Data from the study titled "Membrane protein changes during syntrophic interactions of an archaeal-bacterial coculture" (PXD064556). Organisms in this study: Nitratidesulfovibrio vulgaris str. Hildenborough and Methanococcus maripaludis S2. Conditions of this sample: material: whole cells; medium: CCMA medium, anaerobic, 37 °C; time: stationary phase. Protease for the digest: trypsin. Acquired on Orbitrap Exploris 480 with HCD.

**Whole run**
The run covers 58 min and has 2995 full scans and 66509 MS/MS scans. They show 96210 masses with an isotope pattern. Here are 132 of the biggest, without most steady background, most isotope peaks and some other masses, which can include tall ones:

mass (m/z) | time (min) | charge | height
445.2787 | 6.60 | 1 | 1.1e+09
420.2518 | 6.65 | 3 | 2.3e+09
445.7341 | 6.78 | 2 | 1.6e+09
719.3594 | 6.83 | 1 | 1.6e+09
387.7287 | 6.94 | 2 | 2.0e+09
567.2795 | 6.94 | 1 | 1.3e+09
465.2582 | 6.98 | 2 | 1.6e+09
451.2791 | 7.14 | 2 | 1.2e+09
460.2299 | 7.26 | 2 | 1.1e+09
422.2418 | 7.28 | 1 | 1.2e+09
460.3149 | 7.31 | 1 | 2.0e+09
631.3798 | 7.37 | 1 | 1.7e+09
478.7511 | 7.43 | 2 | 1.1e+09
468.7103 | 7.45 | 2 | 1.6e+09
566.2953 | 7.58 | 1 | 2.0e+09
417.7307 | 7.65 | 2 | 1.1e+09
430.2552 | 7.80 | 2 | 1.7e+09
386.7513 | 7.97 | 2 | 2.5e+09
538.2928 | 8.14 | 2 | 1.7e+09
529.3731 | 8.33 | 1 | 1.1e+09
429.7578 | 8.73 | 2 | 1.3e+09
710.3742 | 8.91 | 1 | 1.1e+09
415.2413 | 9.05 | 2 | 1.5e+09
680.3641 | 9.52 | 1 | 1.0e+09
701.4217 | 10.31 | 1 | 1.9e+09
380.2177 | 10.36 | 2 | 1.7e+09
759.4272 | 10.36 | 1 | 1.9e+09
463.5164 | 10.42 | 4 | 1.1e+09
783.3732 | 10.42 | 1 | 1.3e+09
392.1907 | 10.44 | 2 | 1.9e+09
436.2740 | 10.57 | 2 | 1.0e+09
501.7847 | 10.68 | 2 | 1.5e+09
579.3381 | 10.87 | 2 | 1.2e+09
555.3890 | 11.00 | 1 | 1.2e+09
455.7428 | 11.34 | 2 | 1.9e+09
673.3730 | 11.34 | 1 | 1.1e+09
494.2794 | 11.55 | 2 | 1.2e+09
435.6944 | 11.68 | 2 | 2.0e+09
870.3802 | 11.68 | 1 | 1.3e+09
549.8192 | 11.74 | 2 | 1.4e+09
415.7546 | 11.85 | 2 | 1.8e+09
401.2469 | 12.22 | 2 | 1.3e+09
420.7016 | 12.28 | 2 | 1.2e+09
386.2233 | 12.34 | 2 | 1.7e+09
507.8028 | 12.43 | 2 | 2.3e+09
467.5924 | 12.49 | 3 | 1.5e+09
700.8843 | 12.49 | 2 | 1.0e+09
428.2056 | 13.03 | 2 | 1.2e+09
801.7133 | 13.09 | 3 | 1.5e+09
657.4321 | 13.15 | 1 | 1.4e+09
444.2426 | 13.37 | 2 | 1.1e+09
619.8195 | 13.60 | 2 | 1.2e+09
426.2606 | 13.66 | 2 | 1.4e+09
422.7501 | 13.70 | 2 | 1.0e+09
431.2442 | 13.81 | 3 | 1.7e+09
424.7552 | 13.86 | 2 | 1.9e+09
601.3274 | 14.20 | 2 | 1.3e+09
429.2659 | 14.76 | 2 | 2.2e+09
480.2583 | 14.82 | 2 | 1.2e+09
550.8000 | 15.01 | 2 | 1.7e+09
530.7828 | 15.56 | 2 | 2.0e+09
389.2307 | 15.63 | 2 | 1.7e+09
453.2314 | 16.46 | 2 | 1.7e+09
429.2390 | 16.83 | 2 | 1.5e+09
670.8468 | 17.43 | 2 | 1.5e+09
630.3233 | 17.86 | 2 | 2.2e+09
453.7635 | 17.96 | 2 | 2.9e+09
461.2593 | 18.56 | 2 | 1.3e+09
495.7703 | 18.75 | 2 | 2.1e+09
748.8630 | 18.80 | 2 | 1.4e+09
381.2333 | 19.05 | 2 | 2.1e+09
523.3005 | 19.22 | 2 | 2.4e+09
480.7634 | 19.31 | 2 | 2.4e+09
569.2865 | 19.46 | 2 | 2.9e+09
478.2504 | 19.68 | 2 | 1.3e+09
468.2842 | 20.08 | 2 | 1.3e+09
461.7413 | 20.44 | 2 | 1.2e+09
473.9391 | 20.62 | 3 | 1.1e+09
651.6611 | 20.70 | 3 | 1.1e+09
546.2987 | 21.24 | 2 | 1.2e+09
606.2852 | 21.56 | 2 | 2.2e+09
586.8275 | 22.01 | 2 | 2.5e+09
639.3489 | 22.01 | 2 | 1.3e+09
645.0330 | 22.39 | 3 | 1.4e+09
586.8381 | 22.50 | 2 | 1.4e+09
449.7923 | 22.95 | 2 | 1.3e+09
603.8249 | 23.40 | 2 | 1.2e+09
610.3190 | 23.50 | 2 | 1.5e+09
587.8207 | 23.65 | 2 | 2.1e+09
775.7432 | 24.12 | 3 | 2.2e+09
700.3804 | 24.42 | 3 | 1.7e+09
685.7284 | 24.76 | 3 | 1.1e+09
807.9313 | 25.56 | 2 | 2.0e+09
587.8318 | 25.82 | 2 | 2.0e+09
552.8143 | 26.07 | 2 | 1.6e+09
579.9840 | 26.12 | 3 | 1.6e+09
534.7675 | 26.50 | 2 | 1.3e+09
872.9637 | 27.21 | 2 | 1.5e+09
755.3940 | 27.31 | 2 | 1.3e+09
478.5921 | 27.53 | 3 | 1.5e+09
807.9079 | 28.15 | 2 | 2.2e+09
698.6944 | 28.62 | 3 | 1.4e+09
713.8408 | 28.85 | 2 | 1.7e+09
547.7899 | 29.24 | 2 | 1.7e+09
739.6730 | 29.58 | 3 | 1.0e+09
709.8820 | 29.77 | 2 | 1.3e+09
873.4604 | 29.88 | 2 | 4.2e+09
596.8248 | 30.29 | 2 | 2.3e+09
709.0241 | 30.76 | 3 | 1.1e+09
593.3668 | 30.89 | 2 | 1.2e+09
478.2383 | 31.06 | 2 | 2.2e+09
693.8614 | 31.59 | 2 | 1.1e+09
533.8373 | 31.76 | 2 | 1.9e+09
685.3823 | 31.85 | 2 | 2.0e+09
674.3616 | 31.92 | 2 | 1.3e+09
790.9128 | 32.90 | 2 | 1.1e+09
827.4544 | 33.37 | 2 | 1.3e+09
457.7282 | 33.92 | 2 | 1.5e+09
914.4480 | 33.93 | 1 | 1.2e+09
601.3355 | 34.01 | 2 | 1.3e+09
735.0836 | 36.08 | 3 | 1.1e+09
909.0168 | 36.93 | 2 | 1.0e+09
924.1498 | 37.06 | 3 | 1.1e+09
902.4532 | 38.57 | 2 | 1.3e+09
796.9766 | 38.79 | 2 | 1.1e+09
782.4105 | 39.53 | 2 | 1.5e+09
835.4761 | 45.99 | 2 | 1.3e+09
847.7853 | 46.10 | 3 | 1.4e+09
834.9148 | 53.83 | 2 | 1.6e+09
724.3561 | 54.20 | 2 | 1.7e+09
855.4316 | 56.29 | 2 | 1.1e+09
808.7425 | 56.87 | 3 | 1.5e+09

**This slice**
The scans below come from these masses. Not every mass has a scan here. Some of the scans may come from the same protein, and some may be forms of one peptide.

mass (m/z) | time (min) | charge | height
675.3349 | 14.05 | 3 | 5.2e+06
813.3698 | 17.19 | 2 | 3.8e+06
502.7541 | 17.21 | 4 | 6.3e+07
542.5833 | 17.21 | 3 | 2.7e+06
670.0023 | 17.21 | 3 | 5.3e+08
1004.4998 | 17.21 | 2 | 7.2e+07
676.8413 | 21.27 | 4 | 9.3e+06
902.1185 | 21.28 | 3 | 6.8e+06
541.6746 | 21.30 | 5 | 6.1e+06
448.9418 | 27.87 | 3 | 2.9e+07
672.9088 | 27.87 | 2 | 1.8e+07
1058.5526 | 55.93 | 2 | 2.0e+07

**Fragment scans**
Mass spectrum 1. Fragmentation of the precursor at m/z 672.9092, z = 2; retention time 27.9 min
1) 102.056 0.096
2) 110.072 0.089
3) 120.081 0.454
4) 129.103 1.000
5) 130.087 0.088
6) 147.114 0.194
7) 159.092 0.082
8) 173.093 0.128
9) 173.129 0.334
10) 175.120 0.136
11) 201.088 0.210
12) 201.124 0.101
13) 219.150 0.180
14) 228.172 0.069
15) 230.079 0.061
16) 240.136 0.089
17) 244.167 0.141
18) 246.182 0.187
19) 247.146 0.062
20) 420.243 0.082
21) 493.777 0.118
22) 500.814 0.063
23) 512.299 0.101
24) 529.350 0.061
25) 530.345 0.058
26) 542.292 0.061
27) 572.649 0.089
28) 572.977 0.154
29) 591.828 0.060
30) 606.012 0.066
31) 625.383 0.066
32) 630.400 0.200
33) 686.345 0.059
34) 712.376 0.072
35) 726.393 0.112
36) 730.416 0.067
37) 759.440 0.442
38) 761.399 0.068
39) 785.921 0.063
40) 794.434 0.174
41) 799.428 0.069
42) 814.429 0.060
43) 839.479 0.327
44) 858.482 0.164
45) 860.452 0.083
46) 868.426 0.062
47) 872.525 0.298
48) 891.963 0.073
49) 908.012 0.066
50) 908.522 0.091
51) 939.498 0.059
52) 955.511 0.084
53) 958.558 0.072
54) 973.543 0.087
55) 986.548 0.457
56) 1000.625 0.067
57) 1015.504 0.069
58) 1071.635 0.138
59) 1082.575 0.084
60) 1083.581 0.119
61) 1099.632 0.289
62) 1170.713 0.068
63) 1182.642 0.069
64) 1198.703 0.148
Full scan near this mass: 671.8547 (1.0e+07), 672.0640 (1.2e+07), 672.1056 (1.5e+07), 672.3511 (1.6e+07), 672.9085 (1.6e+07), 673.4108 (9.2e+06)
Peak labels: imm(F) 120.081; y1-H2O 129.103; y1-NH3 130.087; y1 147.114; y2-H2O 228.172; y2 246.182; b9²⁺ 420.243; b10²⁺ 493.777; y10²⁺ 530.345; b8 726.393; b9 839.479; a10 958.558; b10 986.548; a11 1071.635; b11 1099.632; a12 1170.713; b12 1198.703
Putative peptide: AVDRGAGVLFIVK (secure, 99%)
Probably co-isolated: AEVKEELSEKIETLQLR/3 at m/z 672.38, with y1 175.120; b2 201.088; y4 529.350; y5 630.400; b6 686.345; y6 759.440; b7 799.428; y7 872.525; y8 1000.625; b9 1015.504

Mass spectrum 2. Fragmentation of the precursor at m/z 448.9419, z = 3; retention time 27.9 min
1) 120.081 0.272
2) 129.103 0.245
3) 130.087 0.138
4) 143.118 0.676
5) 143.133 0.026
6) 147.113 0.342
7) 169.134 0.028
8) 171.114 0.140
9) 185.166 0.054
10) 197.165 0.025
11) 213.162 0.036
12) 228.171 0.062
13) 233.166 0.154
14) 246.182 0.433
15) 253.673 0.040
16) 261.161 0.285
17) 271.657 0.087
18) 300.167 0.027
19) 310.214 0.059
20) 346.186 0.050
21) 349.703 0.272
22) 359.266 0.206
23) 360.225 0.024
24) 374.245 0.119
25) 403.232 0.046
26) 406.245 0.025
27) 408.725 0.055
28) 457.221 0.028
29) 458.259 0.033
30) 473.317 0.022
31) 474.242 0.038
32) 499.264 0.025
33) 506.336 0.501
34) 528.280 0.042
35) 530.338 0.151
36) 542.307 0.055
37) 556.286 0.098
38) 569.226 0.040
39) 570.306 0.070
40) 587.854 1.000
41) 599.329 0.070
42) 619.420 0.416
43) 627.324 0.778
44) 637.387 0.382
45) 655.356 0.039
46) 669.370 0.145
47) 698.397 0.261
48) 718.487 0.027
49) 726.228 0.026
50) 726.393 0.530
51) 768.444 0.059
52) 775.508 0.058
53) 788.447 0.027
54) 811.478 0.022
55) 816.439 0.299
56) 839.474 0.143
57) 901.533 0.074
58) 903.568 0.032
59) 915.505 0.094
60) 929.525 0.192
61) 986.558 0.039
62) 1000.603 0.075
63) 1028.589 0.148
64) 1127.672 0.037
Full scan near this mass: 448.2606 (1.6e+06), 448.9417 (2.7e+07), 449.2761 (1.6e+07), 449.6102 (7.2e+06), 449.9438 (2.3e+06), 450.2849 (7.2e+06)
Same neutral mass as scan 1, at another charge and at about the same time. Recurring here: that scan's b8, b9, y1, y2 and y10²⁺.
Peak labels: imm(F) 120.081; y1-H2O 129.103; y1-NH3 130.087; a2 143.118; y1 147.113; b2 171.114; internal VL-CO 185.166; internal VL 213.162; y2-H2O 228.171; internal LF-CO 233.166; y2 246.182; y4²⁺ 253.673; internal LF 261.161; y5²⁺ 310.214; y3 359.266; internal LFI 374.245; internal VLFI 473.317; b5 499.264; y4 506.336; y10²⁺ 530.338; a6 542.307; b6 570.306; y11²⁺ 587.854; a7 599.329; y5 619.420; b7 627.324; y12²⁺ 637.387; a8 698.397; y6 718.487; b8 726.393; y7 775.508; a9 811.478; b9 839.474; y9 903.568
Putative peptide: AVDRGAGVLFIVK (secure, 99%)

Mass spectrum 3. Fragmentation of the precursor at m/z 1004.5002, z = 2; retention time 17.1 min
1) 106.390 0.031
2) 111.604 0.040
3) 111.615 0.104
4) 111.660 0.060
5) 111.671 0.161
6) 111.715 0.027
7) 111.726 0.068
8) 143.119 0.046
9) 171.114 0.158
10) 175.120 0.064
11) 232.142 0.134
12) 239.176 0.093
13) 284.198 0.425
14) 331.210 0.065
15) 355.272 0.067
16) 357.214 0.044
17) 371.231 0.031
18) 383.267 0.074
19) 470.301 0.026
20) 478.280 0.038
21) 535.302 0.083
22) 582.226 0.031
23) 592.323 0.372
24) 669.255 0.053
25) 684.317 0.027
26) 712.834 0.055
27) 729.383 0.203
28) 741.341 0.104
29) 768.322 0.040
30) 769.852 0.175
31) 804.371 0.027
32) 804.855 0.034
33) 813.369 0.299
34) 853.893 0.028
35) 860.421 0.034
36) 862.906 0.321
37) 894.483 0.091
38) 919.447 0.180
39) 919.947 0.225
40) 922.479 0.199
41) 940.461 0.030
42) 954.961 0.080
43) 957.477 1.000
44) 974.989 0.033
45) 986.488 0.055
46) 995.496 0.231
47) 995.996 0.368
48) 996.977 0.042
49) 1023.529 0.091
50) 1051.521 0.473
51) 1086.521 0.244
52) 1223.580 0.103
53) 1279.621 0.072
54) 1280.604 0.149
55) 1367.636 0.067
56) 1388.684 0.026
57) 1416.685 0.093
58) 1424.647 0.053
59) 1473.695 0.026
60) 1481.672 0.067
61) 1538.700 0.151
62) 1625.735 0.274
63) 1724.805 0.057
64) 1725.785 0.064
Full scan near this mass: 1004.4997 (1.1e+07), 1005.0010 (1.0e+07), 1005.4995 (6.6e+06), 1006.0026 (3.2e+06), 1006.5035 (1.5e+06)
Peak labels: a2 143.119; b2 171.114; y1 175.120; y2 232.142; b3 284.198; y3 331.210; a4 355.272; internal IVSG 357.214; internal AIVS 371.231; b4 383.267; b5 470.301; y4 478.280; y5 535.302; y6 592.323; y13²⁺ 684.317; y14²⁺ 712.834; y7 729.383; y15²⁺ 741.341; y16²⁺ 769.852; y17-H2O²⁺ 804.371; y17-NH3²⁺ 804.855; y17²⁺ 813.369; y18-H2O²⁺ 853.893; y8 860.421; y18²⁺ 862.906; a11 894.483; y19²⁺ 919.447; y19²⁺ isotope 919.947; b11 922.479; y20²⁺ 954.961; y9 957.477; parent-H2O²⁺ 995.496; parent-H2O²⁺ isotope 995.996; a12 1023.529; b12 1051.521; y10 1086.521; y11 1223.580; b14 1279.621; y12 1280.604; y13 1367.636; a15 1388.684; b15 1416.685; y14 1424.647; b16 1473.695; y15 1481.672; y16 1538.700; y17 1625.735; y18 1724.805
Putative peptide: VAIVSGGGSGHEPMHGGFVGR (secure, 99%)

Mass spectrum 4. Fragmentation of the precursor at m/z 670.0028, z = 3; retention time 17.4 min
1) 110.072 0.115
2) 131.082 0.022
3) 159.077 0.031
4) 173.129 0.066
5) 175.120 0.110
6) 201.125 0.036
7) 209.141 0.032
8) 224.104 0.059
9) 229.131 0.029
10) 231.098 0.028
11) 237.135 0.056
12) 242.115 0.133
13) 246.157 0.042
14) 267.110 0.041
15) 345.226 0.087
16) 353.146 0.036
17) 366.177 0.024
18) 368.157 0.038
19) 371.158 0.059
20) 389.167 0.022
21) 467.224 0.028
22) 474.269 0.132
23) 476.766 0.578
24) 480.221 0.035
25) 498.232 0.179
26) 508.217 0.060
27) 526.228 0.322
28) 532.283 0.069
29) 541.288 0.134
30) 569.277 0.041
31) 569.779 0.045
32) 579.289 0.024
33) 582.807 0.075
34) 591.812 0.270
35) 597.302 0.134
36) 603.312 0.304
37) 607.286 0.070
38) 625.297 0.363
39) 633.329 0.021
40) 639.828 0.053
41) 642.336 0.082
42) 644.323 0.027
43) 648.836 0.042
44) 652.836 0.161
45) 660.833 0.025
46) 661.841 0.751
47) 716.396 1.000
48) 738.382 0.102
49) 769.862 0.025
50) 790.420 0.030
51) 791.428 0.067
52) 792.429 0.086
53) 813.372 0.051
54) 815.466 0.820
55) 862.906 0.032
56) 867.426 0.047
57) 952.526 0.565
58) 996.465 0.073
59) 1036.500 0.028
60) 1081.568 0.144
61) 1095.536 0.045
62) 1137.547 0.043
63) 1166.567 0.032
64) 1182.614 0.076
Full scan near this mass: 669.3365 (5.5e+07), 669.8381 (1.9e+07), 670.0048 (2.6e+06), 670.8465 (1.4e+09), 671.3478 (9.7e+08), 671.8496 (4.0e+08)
Same neutral mass as scan 3, at another charge and at about the same time. Recurring here: scan 3's y1, y16²⁺, y17²⁺ and y18²⁺.
Peak labels: imm(H) 110.072; y1 175.120; y16²⁺ 769.862; y17²⁺ 813.372; y18²⁺ 862.906
Putative peptide: VAIVSGGGSGHEPMHGGFVGR (uncertain, 60%)
Probably co-isolated: GTTEHVIEEVAR/2 at m/z 670.85, with b2 159.077; y2 246.157; y3 345.226; b4 389.167; y4 474.269; b5 526.228; y5 603.312; b6 625.297; y6 716.396; b7 738.382; y7 815.466; b8 867.426; y8 952.526; b9 996.465; y9 1081.568; b10 1095.536; b11 1166.567; y10 1182.614

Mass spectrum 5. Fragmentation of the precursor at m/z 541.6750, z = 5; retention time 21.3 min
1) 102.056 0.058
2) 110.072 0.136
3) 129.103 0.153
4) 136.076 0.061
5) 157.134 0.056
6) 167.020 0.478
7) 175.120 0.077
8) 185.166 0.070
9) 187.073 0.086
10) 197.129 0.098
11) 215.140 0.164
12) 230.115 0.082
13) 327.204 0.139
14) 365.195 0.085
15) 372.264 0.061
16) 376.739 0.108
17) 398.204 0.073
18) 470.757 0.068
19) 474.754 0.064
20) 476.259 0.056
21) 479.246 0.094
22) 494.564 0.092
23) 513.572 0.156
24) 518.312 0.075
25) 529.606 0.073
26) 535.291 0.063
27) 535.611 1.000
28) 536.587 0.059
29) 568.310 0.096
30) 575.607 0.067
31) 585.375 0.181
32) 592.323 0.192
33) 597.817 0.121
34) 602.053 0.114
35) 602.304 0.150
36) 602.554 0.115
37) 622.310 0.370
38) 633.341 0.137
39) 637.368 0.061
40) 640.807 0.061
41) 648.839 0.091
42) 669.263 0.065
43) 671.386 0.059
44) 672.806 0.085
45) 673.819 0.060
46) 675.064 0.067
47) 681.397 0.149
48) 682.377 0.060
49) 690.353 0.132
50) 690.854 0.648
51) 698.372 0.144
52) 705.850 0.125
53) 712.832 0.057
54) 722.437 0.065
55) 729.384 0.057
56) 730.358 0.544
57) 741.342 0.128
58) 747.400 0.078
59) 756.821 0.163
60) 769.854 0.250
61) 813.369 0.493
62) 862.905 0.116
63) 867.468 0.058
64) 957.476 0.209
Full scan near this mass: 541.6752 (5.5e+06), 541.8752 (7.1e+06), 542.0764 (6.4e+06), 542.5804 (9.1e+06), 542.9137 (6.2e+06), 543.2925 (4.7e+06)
Relative to scan 3, this peptide measures about 696.35 Da heavier. Shared peaks include scan 3's y6, y7, y9, y14²⁺, y15²⁺, y16²⁺, y17²⁺ and y18²⁺. Moved by the same mass: that scan's b2 to 867.468 (b9 here).
Peak labels: imm(E) 102.056; imm(H) 110.072; y1 175.120; b2 187.073; y7²⁺ 365.195; internal PDGK 398.204; y9²⁺ 479.246; y15³⁺ 494.564; y16³⁺ 513.572; internal PDGKVA 568.310; y18³⁺ 575.607; y6 592.323; y12²⁺ 640.807; y14²⁺ 712.832; y7 729.384; y15²⁺ 741.342; y16²⁺ 769.854; y17²⁺ 813.369; y18²⁺ 862.905; b9 867.468; y9 957.476
Putative peptide: ADIPDGKVAIVSGGGSGHEPMHGGFVGR (probable, 90%)

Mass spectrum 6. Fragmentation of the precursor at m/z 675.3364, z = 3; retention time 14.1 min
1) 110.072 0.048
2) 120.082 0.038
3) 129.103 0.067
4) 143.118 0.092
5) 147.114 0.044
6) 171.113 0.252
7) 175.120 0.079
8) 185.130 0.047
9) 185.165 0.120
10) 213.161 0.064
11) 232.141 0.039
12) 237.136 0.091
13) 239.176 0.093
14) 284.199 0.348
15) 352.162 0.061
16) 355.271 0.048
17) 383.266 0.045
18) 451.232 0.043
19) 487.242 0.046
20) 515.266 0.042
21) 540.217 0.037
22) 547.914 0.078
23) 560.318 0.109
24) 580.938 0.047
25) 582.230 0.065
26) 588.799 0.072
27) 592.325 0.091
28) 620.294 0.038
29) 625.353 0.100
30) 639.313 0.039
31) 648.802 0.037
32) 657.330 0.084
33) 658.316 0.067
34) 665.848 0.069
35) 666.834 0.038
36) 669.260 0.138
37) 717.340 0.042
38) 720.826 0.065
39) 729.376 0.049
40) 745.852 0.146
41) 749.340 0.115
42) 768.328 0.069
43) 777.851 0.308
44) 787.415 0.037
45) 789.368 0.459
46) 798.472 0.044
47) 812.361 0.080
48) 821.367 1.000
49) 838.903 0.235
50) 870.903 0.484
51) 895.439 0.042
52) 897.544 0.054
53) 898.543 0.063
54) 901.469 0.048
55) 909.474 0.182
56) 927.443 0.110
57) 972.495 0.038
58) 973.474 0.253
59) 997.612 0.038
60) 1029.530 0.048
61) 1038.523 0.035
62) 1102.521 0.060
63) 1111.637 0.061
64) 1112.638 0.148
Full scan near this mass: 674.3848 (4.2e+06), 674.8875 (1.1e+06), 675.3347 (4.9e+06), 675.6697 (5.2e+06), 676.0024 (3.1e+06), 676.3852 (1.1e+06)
Compared with scan 3, the neutral mass is about 16.00 Da heavier. Shared peaks include scan 3's b2, b3, b4, y1, y2, y6 and y7. Moved by the same mass, divided by the ion's charge: that scan's y9 to 973.474, y10 to 1102.521, y14²⁺ to 720.826, y15²⁺ to 749.340, y16²⁺ to 777.851.
Peak labels: imm(H) 110.072; imm(F) 120.082; a2 143.118; b2 171.113; y1 175.120; internal AI 185.130; internal IV-CO 185.165; internal IV 213.161; y2 232.141; b3 284.199; a4 355.271; b4 383.266; y9²⁺ 487.242; y18³⁺ 580.938; y6 592.325; y11²⁺ 620.294; y12²⁺ 648.802; y15-CH4SO²⁺ 717.340; y14²⁺ 720.826; y7 729.376; y16-CH4SO²⁺ 745.852; y15²⁺ 749.340; y16²⁺ 777.851; y17-CH4SO²⁺ 789.368; y17-H2O²⁺ 812.361; y17²⁺ 821.367; y18-CH4SO²⁺ 838.903; y18²⁺ 870.903; y19-CH4SO²⁺ 895.439; y9-CH4SO 909.474; y19²⁺ 927.443; y9 973.474; y10-CH4SO 1038.523; y10 1102.521
Putative peptide: VAIVSGGGSGHEPM[+15.9949]HGGFVGR (secure, 99%)

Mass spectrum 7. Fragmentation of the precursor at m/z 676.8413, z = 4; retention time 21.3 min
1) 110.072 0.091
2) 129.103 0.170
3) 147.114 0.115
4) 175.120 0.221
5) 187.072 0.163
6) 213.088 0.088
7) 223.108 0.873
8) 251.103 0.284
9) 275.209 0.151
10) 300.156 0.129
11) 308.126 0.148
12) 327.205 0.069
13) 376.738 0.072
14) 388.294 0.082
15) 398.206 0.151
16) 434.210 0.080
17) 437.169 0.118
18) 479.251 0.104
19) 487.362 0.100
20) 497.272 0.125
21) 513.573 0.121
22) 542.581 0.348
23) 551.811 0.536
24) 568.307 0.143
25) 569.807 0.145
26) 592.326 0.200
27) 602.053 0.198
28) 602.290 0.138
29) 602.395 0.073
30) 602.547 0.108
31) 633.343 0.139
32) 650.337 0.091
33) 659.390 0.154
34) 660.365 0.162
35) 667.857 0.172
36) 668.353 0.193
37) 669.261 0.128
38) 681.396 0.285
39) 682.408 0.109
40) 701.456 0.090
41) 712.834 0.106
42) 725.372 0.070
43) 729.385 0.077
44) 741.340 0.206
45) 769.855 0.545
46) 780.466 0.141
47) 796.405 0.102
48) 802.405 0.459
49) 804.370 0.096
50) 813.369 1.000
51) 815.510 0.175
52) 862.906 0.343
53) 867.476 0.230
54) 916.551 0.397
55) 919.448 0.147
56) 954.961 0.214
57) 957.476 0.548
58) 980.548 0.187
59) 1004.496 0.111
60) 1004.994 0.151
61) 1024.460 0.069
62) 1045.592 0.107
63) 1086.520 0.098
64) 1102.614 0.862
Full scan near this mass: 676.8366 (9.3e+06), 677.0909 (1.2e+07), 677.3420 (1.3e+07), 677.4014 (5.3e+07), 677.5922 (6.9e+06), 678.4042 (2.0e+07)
The same neutral mass as scan 5, at another charge and at about the same time. Recurring here: scan 5's y7, y9, y14²⁺, y15²⁺, y16²⁺, y16³⁺, y17²⁺ and y18²⁺.
Peak labels: imm(H) 110.072; y1 175.120; b2 187.072; internal PD 213.088; b3 300.156; internal PDGK 398.206; internal PDGKV 497.272; y16³⁺ 513.573; y17³⁺ 542.581; y6 592.326; y25⁴⁺ 602.053; y14²⁺ 712.834; y7 729.385; y15²⁺ 741.340; y16²⁺ 769.855; y25³⁺ 802.405; y17-H2O²⁺ 804.370; y17²⁺ 813.369; y18²⁺ 862.906; y19²⁺ 919.448; y20²⁺ 954.961; y9 957.476; b10 980.548; y21²⁺ 1004.496; y21²⁺ isotope 1004.994; y10 1086.520
Putative peptide: ADIPDGKVAIVSGGGSGHEPMHGGFVGR (secure, 99%)

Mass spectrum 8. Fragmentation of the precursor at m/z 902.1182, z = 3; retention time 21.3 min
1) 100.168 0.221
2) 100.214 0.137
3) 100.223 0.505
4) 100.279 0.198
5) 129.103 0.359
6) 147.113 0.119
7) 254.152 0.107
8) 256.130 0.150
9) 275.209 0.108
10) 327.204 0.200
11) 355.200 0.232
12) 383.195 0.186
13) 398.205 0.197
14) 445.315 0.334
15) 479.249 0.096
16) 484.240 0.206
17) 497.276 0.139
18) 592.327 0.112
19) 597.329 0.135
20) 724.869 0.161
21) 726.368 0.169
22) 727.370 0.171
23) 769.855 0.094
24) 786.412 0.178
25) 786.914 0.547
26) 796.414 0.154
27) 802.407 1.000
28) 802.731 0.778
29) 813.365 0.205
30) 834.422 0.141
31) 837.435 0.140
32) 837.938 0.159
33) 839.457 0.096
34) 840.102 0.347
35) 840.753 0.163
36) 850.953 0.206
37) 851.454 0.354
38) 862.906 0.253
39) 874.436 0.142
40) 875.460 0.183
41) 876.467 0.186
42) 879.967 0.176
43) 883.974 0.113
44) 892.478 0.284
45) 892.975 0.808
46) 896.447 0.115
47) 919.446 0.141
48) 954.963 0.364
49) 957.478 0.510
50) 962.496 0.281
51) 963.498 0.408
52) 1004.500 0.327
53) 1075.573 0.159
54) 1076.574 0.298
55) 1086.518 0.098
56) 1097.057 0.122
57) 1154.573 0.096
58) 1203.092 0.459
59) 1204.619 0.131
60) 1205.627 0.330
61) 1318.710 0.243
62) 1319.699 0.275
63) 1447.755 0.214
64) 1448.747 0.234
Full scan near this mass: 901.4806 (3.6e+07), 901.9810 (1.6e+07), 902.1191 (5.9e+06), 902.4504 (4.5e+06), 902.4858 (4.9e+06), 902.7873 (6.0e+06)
The same neutral mass as scan 7, at another charge and at about the same time. Shared peaks include that scan's y9, y10, y16²⁺, y17²⁺, y18²⁺, y19²⁺, y20²⁺ and y21²⁺.
Peak labels: internal IPDG 383.195; internal PDGK 398.205; y9²⁺ 479.249; internal PDGKV 497.276; y6 592.327; y16²⁺ 769.855; b8 796.414; y17²⁺ 813.365; y26³⁺ 840.102; y18²⁺ 862.906; b19²⁺ 874.436; parent-NH3³⁺ 896.447; y19²⁺ 919.446; y20²⁺ 954.963; y9 957.478; y21²⁺ 1004.500; y10 1086.518; y23²⁺ 1097.057; y24²⁺ 1154.573; y25²⁺ 1203.092; b15-H2O 1319.699
Putative peptide: ADIPDGKVAIVSGGGSGHEPMHGGFVGR (probable, 90%)

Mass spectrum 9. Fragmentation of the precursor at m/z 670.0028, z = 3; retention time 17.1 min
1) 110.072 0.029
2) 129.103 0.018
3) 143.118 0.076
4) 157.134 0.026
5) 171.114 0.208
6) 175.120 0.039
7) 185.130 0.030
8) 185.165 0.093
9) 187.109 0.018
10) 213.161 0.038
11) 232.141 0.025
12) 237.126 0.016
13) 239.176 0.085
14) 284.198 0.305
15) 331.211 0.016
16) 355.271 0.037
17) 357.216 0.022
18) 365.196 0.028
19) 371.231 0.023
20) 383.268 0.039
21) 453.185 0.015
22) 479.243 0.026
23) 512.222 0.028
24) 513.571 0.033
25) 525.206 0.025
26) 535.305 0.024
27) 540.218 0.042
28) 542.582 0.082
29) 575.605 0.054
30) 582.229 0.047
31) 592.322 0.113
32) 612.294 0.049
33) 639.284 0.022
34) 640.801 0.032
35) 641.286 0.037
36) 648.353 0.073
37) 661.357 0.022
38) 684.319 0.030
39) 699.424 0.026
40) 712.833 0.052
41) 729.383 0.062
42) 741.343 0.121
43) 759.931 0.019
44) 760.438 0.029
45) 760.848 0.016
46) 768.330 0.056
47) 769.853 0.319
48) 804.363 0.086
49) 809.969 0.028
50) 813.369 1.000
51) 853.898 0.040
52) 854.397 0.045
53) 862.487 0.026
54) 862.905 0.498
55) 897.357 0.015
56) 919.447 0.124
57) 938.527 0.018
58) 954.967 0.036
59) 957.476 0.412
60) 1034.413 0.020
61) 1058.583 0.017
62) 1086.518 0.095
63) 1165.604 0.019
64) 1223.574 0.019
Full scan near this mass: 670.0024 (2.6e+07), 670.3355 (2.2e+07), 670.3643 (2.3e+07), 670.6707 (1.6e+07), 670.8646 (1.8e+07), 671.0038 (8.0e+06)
The same neutral mass as scan 3, at another charge and at about the same time. The peaks in common include scan 3's y13²⁺, y14²⁺, y15²⁺, y16²⁺, y17²⁺, y18²⁺, y19²⁺ and y20²⁺.
Peak labels: imm(H) 110.072; a2 143.118; internal AI-CO 157.134; b2 171.114; y1 175.120; internal AI 185.130; internal IV-CO 185.165; internal VS 187.109; internal IV 213.161; y2 232.141; b3 284.198; y3 331.211; a4 355.271; internal IVSG 357.216; y7²⁺ 365.196; internal AIVS 371.231; b4 383.268; y9²⁺ 479.243; y5 535.305; y18³⁺ 575.605; y6 592.322; y11²⁺ 612.294; y12²⁺ 640.801; y13²⁺ 684.319; y14²⁺ 712.833; y7 729.383; y15²⁺ 741.343; y16-H2O²⁺ 760.848; y16²⁺ 769.853; y17-H2O²⁺ 804.363; y17²⁺ 813.369; y18-H2O²⁺ 853.898; y18-NH3²⁺ 854.397; y18²⁺ 862.905; y19²⁺ 919.447; y20²⁺ 954.967; y9 957.476; y10 1086.518; y11 1223.574
Putative peptide: VAIVSGGGSGHEPMHGGFVGR (secure, 99%)

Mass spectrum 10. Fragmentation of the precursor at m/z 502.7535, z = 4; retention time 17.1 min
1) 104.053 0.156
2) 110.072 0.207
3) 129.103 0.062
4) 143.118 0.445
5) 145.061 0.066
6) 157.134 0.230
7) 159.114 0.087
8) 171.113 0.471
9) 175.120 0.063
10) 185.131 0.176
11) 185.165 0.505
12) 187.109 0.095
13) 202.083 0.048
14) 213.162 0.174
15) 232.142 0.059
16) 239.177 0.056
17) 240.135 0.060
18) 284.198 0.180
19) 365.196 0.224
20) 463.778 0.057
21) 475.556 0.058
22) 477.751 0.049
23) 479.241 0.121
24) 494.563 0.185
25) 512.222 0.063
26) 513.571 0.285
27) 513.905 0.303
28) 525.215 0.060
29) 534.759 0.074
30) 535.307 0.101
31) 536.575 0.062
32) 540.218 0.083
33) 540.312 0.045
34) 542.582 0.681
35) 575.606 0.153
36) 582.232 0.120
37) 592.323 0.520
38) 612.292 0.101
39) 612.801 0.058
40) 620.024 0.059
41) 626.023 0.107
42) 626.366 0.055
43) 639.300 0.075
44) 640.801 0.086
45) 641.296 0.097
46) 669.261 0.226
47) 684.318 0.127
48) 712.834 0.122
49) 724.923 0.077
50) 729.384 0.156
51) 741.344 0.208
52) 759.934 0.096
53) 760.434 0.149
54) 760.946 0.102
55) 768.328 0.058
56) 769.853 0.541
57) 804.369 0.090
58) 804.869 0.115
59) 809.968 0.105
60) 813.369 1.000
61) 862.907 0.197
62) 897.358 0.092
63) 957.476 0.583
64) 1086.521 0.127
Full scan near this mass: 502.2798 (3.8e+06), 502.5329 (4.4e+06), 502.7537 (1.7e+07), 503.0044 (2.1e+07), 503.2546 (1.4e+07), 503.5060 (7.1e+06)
The same neutral mass as scan 3, in a different charge state and at about the same time. Recurring here: scan 3's y9, y10, y13²⁺, y14²⁺, y15²⁺, y16²⁺, y17²⁺ and y18²⁺.
Peak labels: imm(M) 104.053; imm(H) 110.072; a2 143.118; internal SG 145.061; internal AI-CO 157.134; internal VS-CO 159.114; b2 171.113; y1 175.120; internal AI 185.131; internal IV-CO 185.165; internal VS 187.109; internal SGG 202.083; internal IV 213.162; y2 232.142; b3 284.198; y7²⁺ 365.196; y14³⁺ 475.556; y9²⁺ 479.241; y15³⁺ 494.563; y16³⁺ 513.571; y16³⁺ isotope 513.905; y10-H2O²⁺ 534.759; y5 535.307; y17³⁺ 542.582; y18³⁺ 575.606; y6 592.323; y11²⁺ 612.292; y12²⁺ 640.801; y13²⁺ 684.318; y14²⁺ 712.834; y7 729.384; y15²⁺ 741.344; y16²⁺ 769.853; y17-H2O²⁺ 804.369; y17-H2O²⁺ isotope 804.869; y17²⁺ 813.369; y18²⁺ 862.907; y9 957.476; y10 1086.521
Putative peptide: VAIVSGGGSGHEPMHGGFVGR (secure, 99%)

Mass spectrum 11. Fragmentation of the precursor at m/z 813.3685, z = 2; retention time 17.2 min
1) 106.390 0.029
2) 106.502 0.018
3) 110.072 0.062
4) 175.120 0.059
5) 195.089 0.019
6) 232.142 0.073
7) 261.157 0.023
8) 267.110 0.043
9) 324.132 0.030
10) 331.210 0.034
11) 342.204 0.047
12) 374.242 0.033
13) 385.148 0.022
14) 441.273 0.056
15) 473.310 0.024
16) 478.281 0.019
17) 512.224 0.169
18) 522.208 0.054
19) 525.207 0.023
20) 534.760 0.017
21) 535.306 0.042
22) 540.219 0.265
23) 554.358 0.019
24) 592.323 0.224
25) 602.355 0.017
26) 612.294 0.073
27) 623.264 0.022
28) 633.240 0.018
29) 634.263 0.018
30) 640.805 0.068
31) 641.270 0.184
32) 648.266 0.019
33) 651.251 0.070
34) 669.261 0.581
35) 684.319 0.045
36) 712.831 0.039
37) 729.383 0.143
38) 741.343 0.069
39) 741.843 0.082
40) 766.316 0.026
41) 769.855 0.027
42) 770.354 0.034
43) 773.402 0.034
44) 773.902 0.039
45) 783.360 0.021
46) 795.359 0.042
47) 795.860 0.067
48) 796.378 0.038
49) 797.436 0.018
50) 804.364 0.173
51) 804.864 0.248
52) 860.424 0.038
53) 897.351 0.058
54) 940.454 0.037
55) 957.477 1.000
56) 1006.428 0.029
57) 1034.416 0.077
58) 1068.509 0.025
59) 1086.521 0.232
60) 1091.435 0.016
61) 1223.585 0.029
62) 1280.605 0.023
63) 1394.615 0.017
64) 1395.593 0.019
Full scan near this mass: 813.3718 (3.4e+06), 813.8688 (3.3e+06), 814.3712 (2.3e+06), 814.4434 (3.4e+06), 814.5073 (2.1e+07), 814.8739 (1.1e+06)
Compared with scan 10, this peptide measures about 382.26 Da lighter. The two peak together, so the shorter may have broken off the longer in the ion source. Recurring here: scan 10's y9, y10, y11²⁺, y12²⁺, y13²⁺, y14²⁺, y15²⁺ and y16²⁺.
Peak labels: imm(H) 110.072; y1 175.120; internal GH 195.089; y2 232.142; internal HE 267.110; internal GHE 324.132; y3 331.210; b6-H2O 385.148; y4 478.281; a7 512.224; b7-H2O 522.208; y10-H2O²⁺ 534.760; y5 535.306; b7 540.219; y6 592.323; y11²⁺ 612.294; y12²⁺ 640.805; a8 641.270; b14²⁺ 648.266; b8-H2O 651.251; b8 669.261; y13²⁺ 684.319; y14²⁺ 712.831; y7 729.383; y15²⁺ 741.343; y15²⁺ isotope 741.843; b9 766.316; y16²⁺ 769.855; y16²⁺ isotope 770.354; parent-H2O²⁺ 804.364; parent-NH3²⁺ 804.864; y8 860.424; b10 897.351; y9-NH3 940.454; y9 957.477; a11 1006.428; b11 1034.416; y10-H2O 1068.509; y10 1086.521; b12 1091.435; y11 1223.585; y12 1280.605
Putative peptide: SGGGSGHEPMHGGFVGR (secure, 99%)

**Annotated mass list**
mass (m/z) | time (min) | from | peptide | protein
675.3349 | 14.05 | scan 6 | VAIVSGGGSGHEPM[+15.9949]HGGFVGR | phosphoenolpyruvate--glycerone phosphotransferase (Q72DF0)
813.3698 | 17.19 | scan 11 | SGGGSGHEPMHGGFVGR | phosphoenolpyruvate--glycerone phosphotransferase (Q72DF0)
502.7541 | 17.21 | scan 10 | VAIVSGGGSGHEPMHGGFVGR | phosphoenolpyruvate--glycerone phosphotransferase (Q72DF0)
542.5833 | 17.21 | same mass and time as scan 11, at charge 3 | SGGGSGHEPMHGGFVGR | phosphoenolpyruvate--glycerone phosphotransferase (Q72DF0)
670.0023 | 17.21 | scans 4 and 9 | VAIVSGGGSGHEPMHGGFVGR | phosphoenolpyruvate--glycerone phosphotransferase (Q72DF0)
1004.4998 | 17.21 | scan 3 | VAIVSGGGSGHEPMHGGFVGR | phosphoenolpyruvate--glycerone phosphotransferase (Q72DF0)
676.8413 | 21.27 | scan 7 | ADIPDGKVAIVSGGGSGHEPMHGGFVGR | phosphoenolpyruvate--glycerone phosphotransferase (Q72DF0)
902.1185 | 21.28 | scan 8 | ADIPDGKVAIVSGGGSGHEPMHGGFVGR | phosphoenolpyruvate--glycerone phosphotransferase (Q72DF0)
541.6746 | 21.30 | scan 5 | ADIPDGKVAIVSGGGSGHEPMHGGFVGR | phosphoenolpyruvate--glycerone phosphotransferase (Q72DF0)
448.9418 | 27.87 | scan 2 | AVDRGAGVLFIVK | phosphoenolpyruvate--glycerone phosphotransferase (Q72DF0)
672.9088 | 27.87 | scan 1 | AVDRGAGVLFIVK | phosphoenolpyruvate--glycerone phosphotransferase (Q72DF0)
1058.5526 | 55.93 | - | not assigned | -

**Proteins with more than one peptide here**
- Scans 1, 2, 3, 5, 6, 7, 8, 9, 10 and 11: 4 peptides of phosphoenolpyruvate--glycerone phosphotransferase (DVU_0979, Q72DF0, Nitratidesulfovibrio vulgaris). These scans cover residues 38-65 and 91-103 of its 354 residues. Scan 4 may belong here too.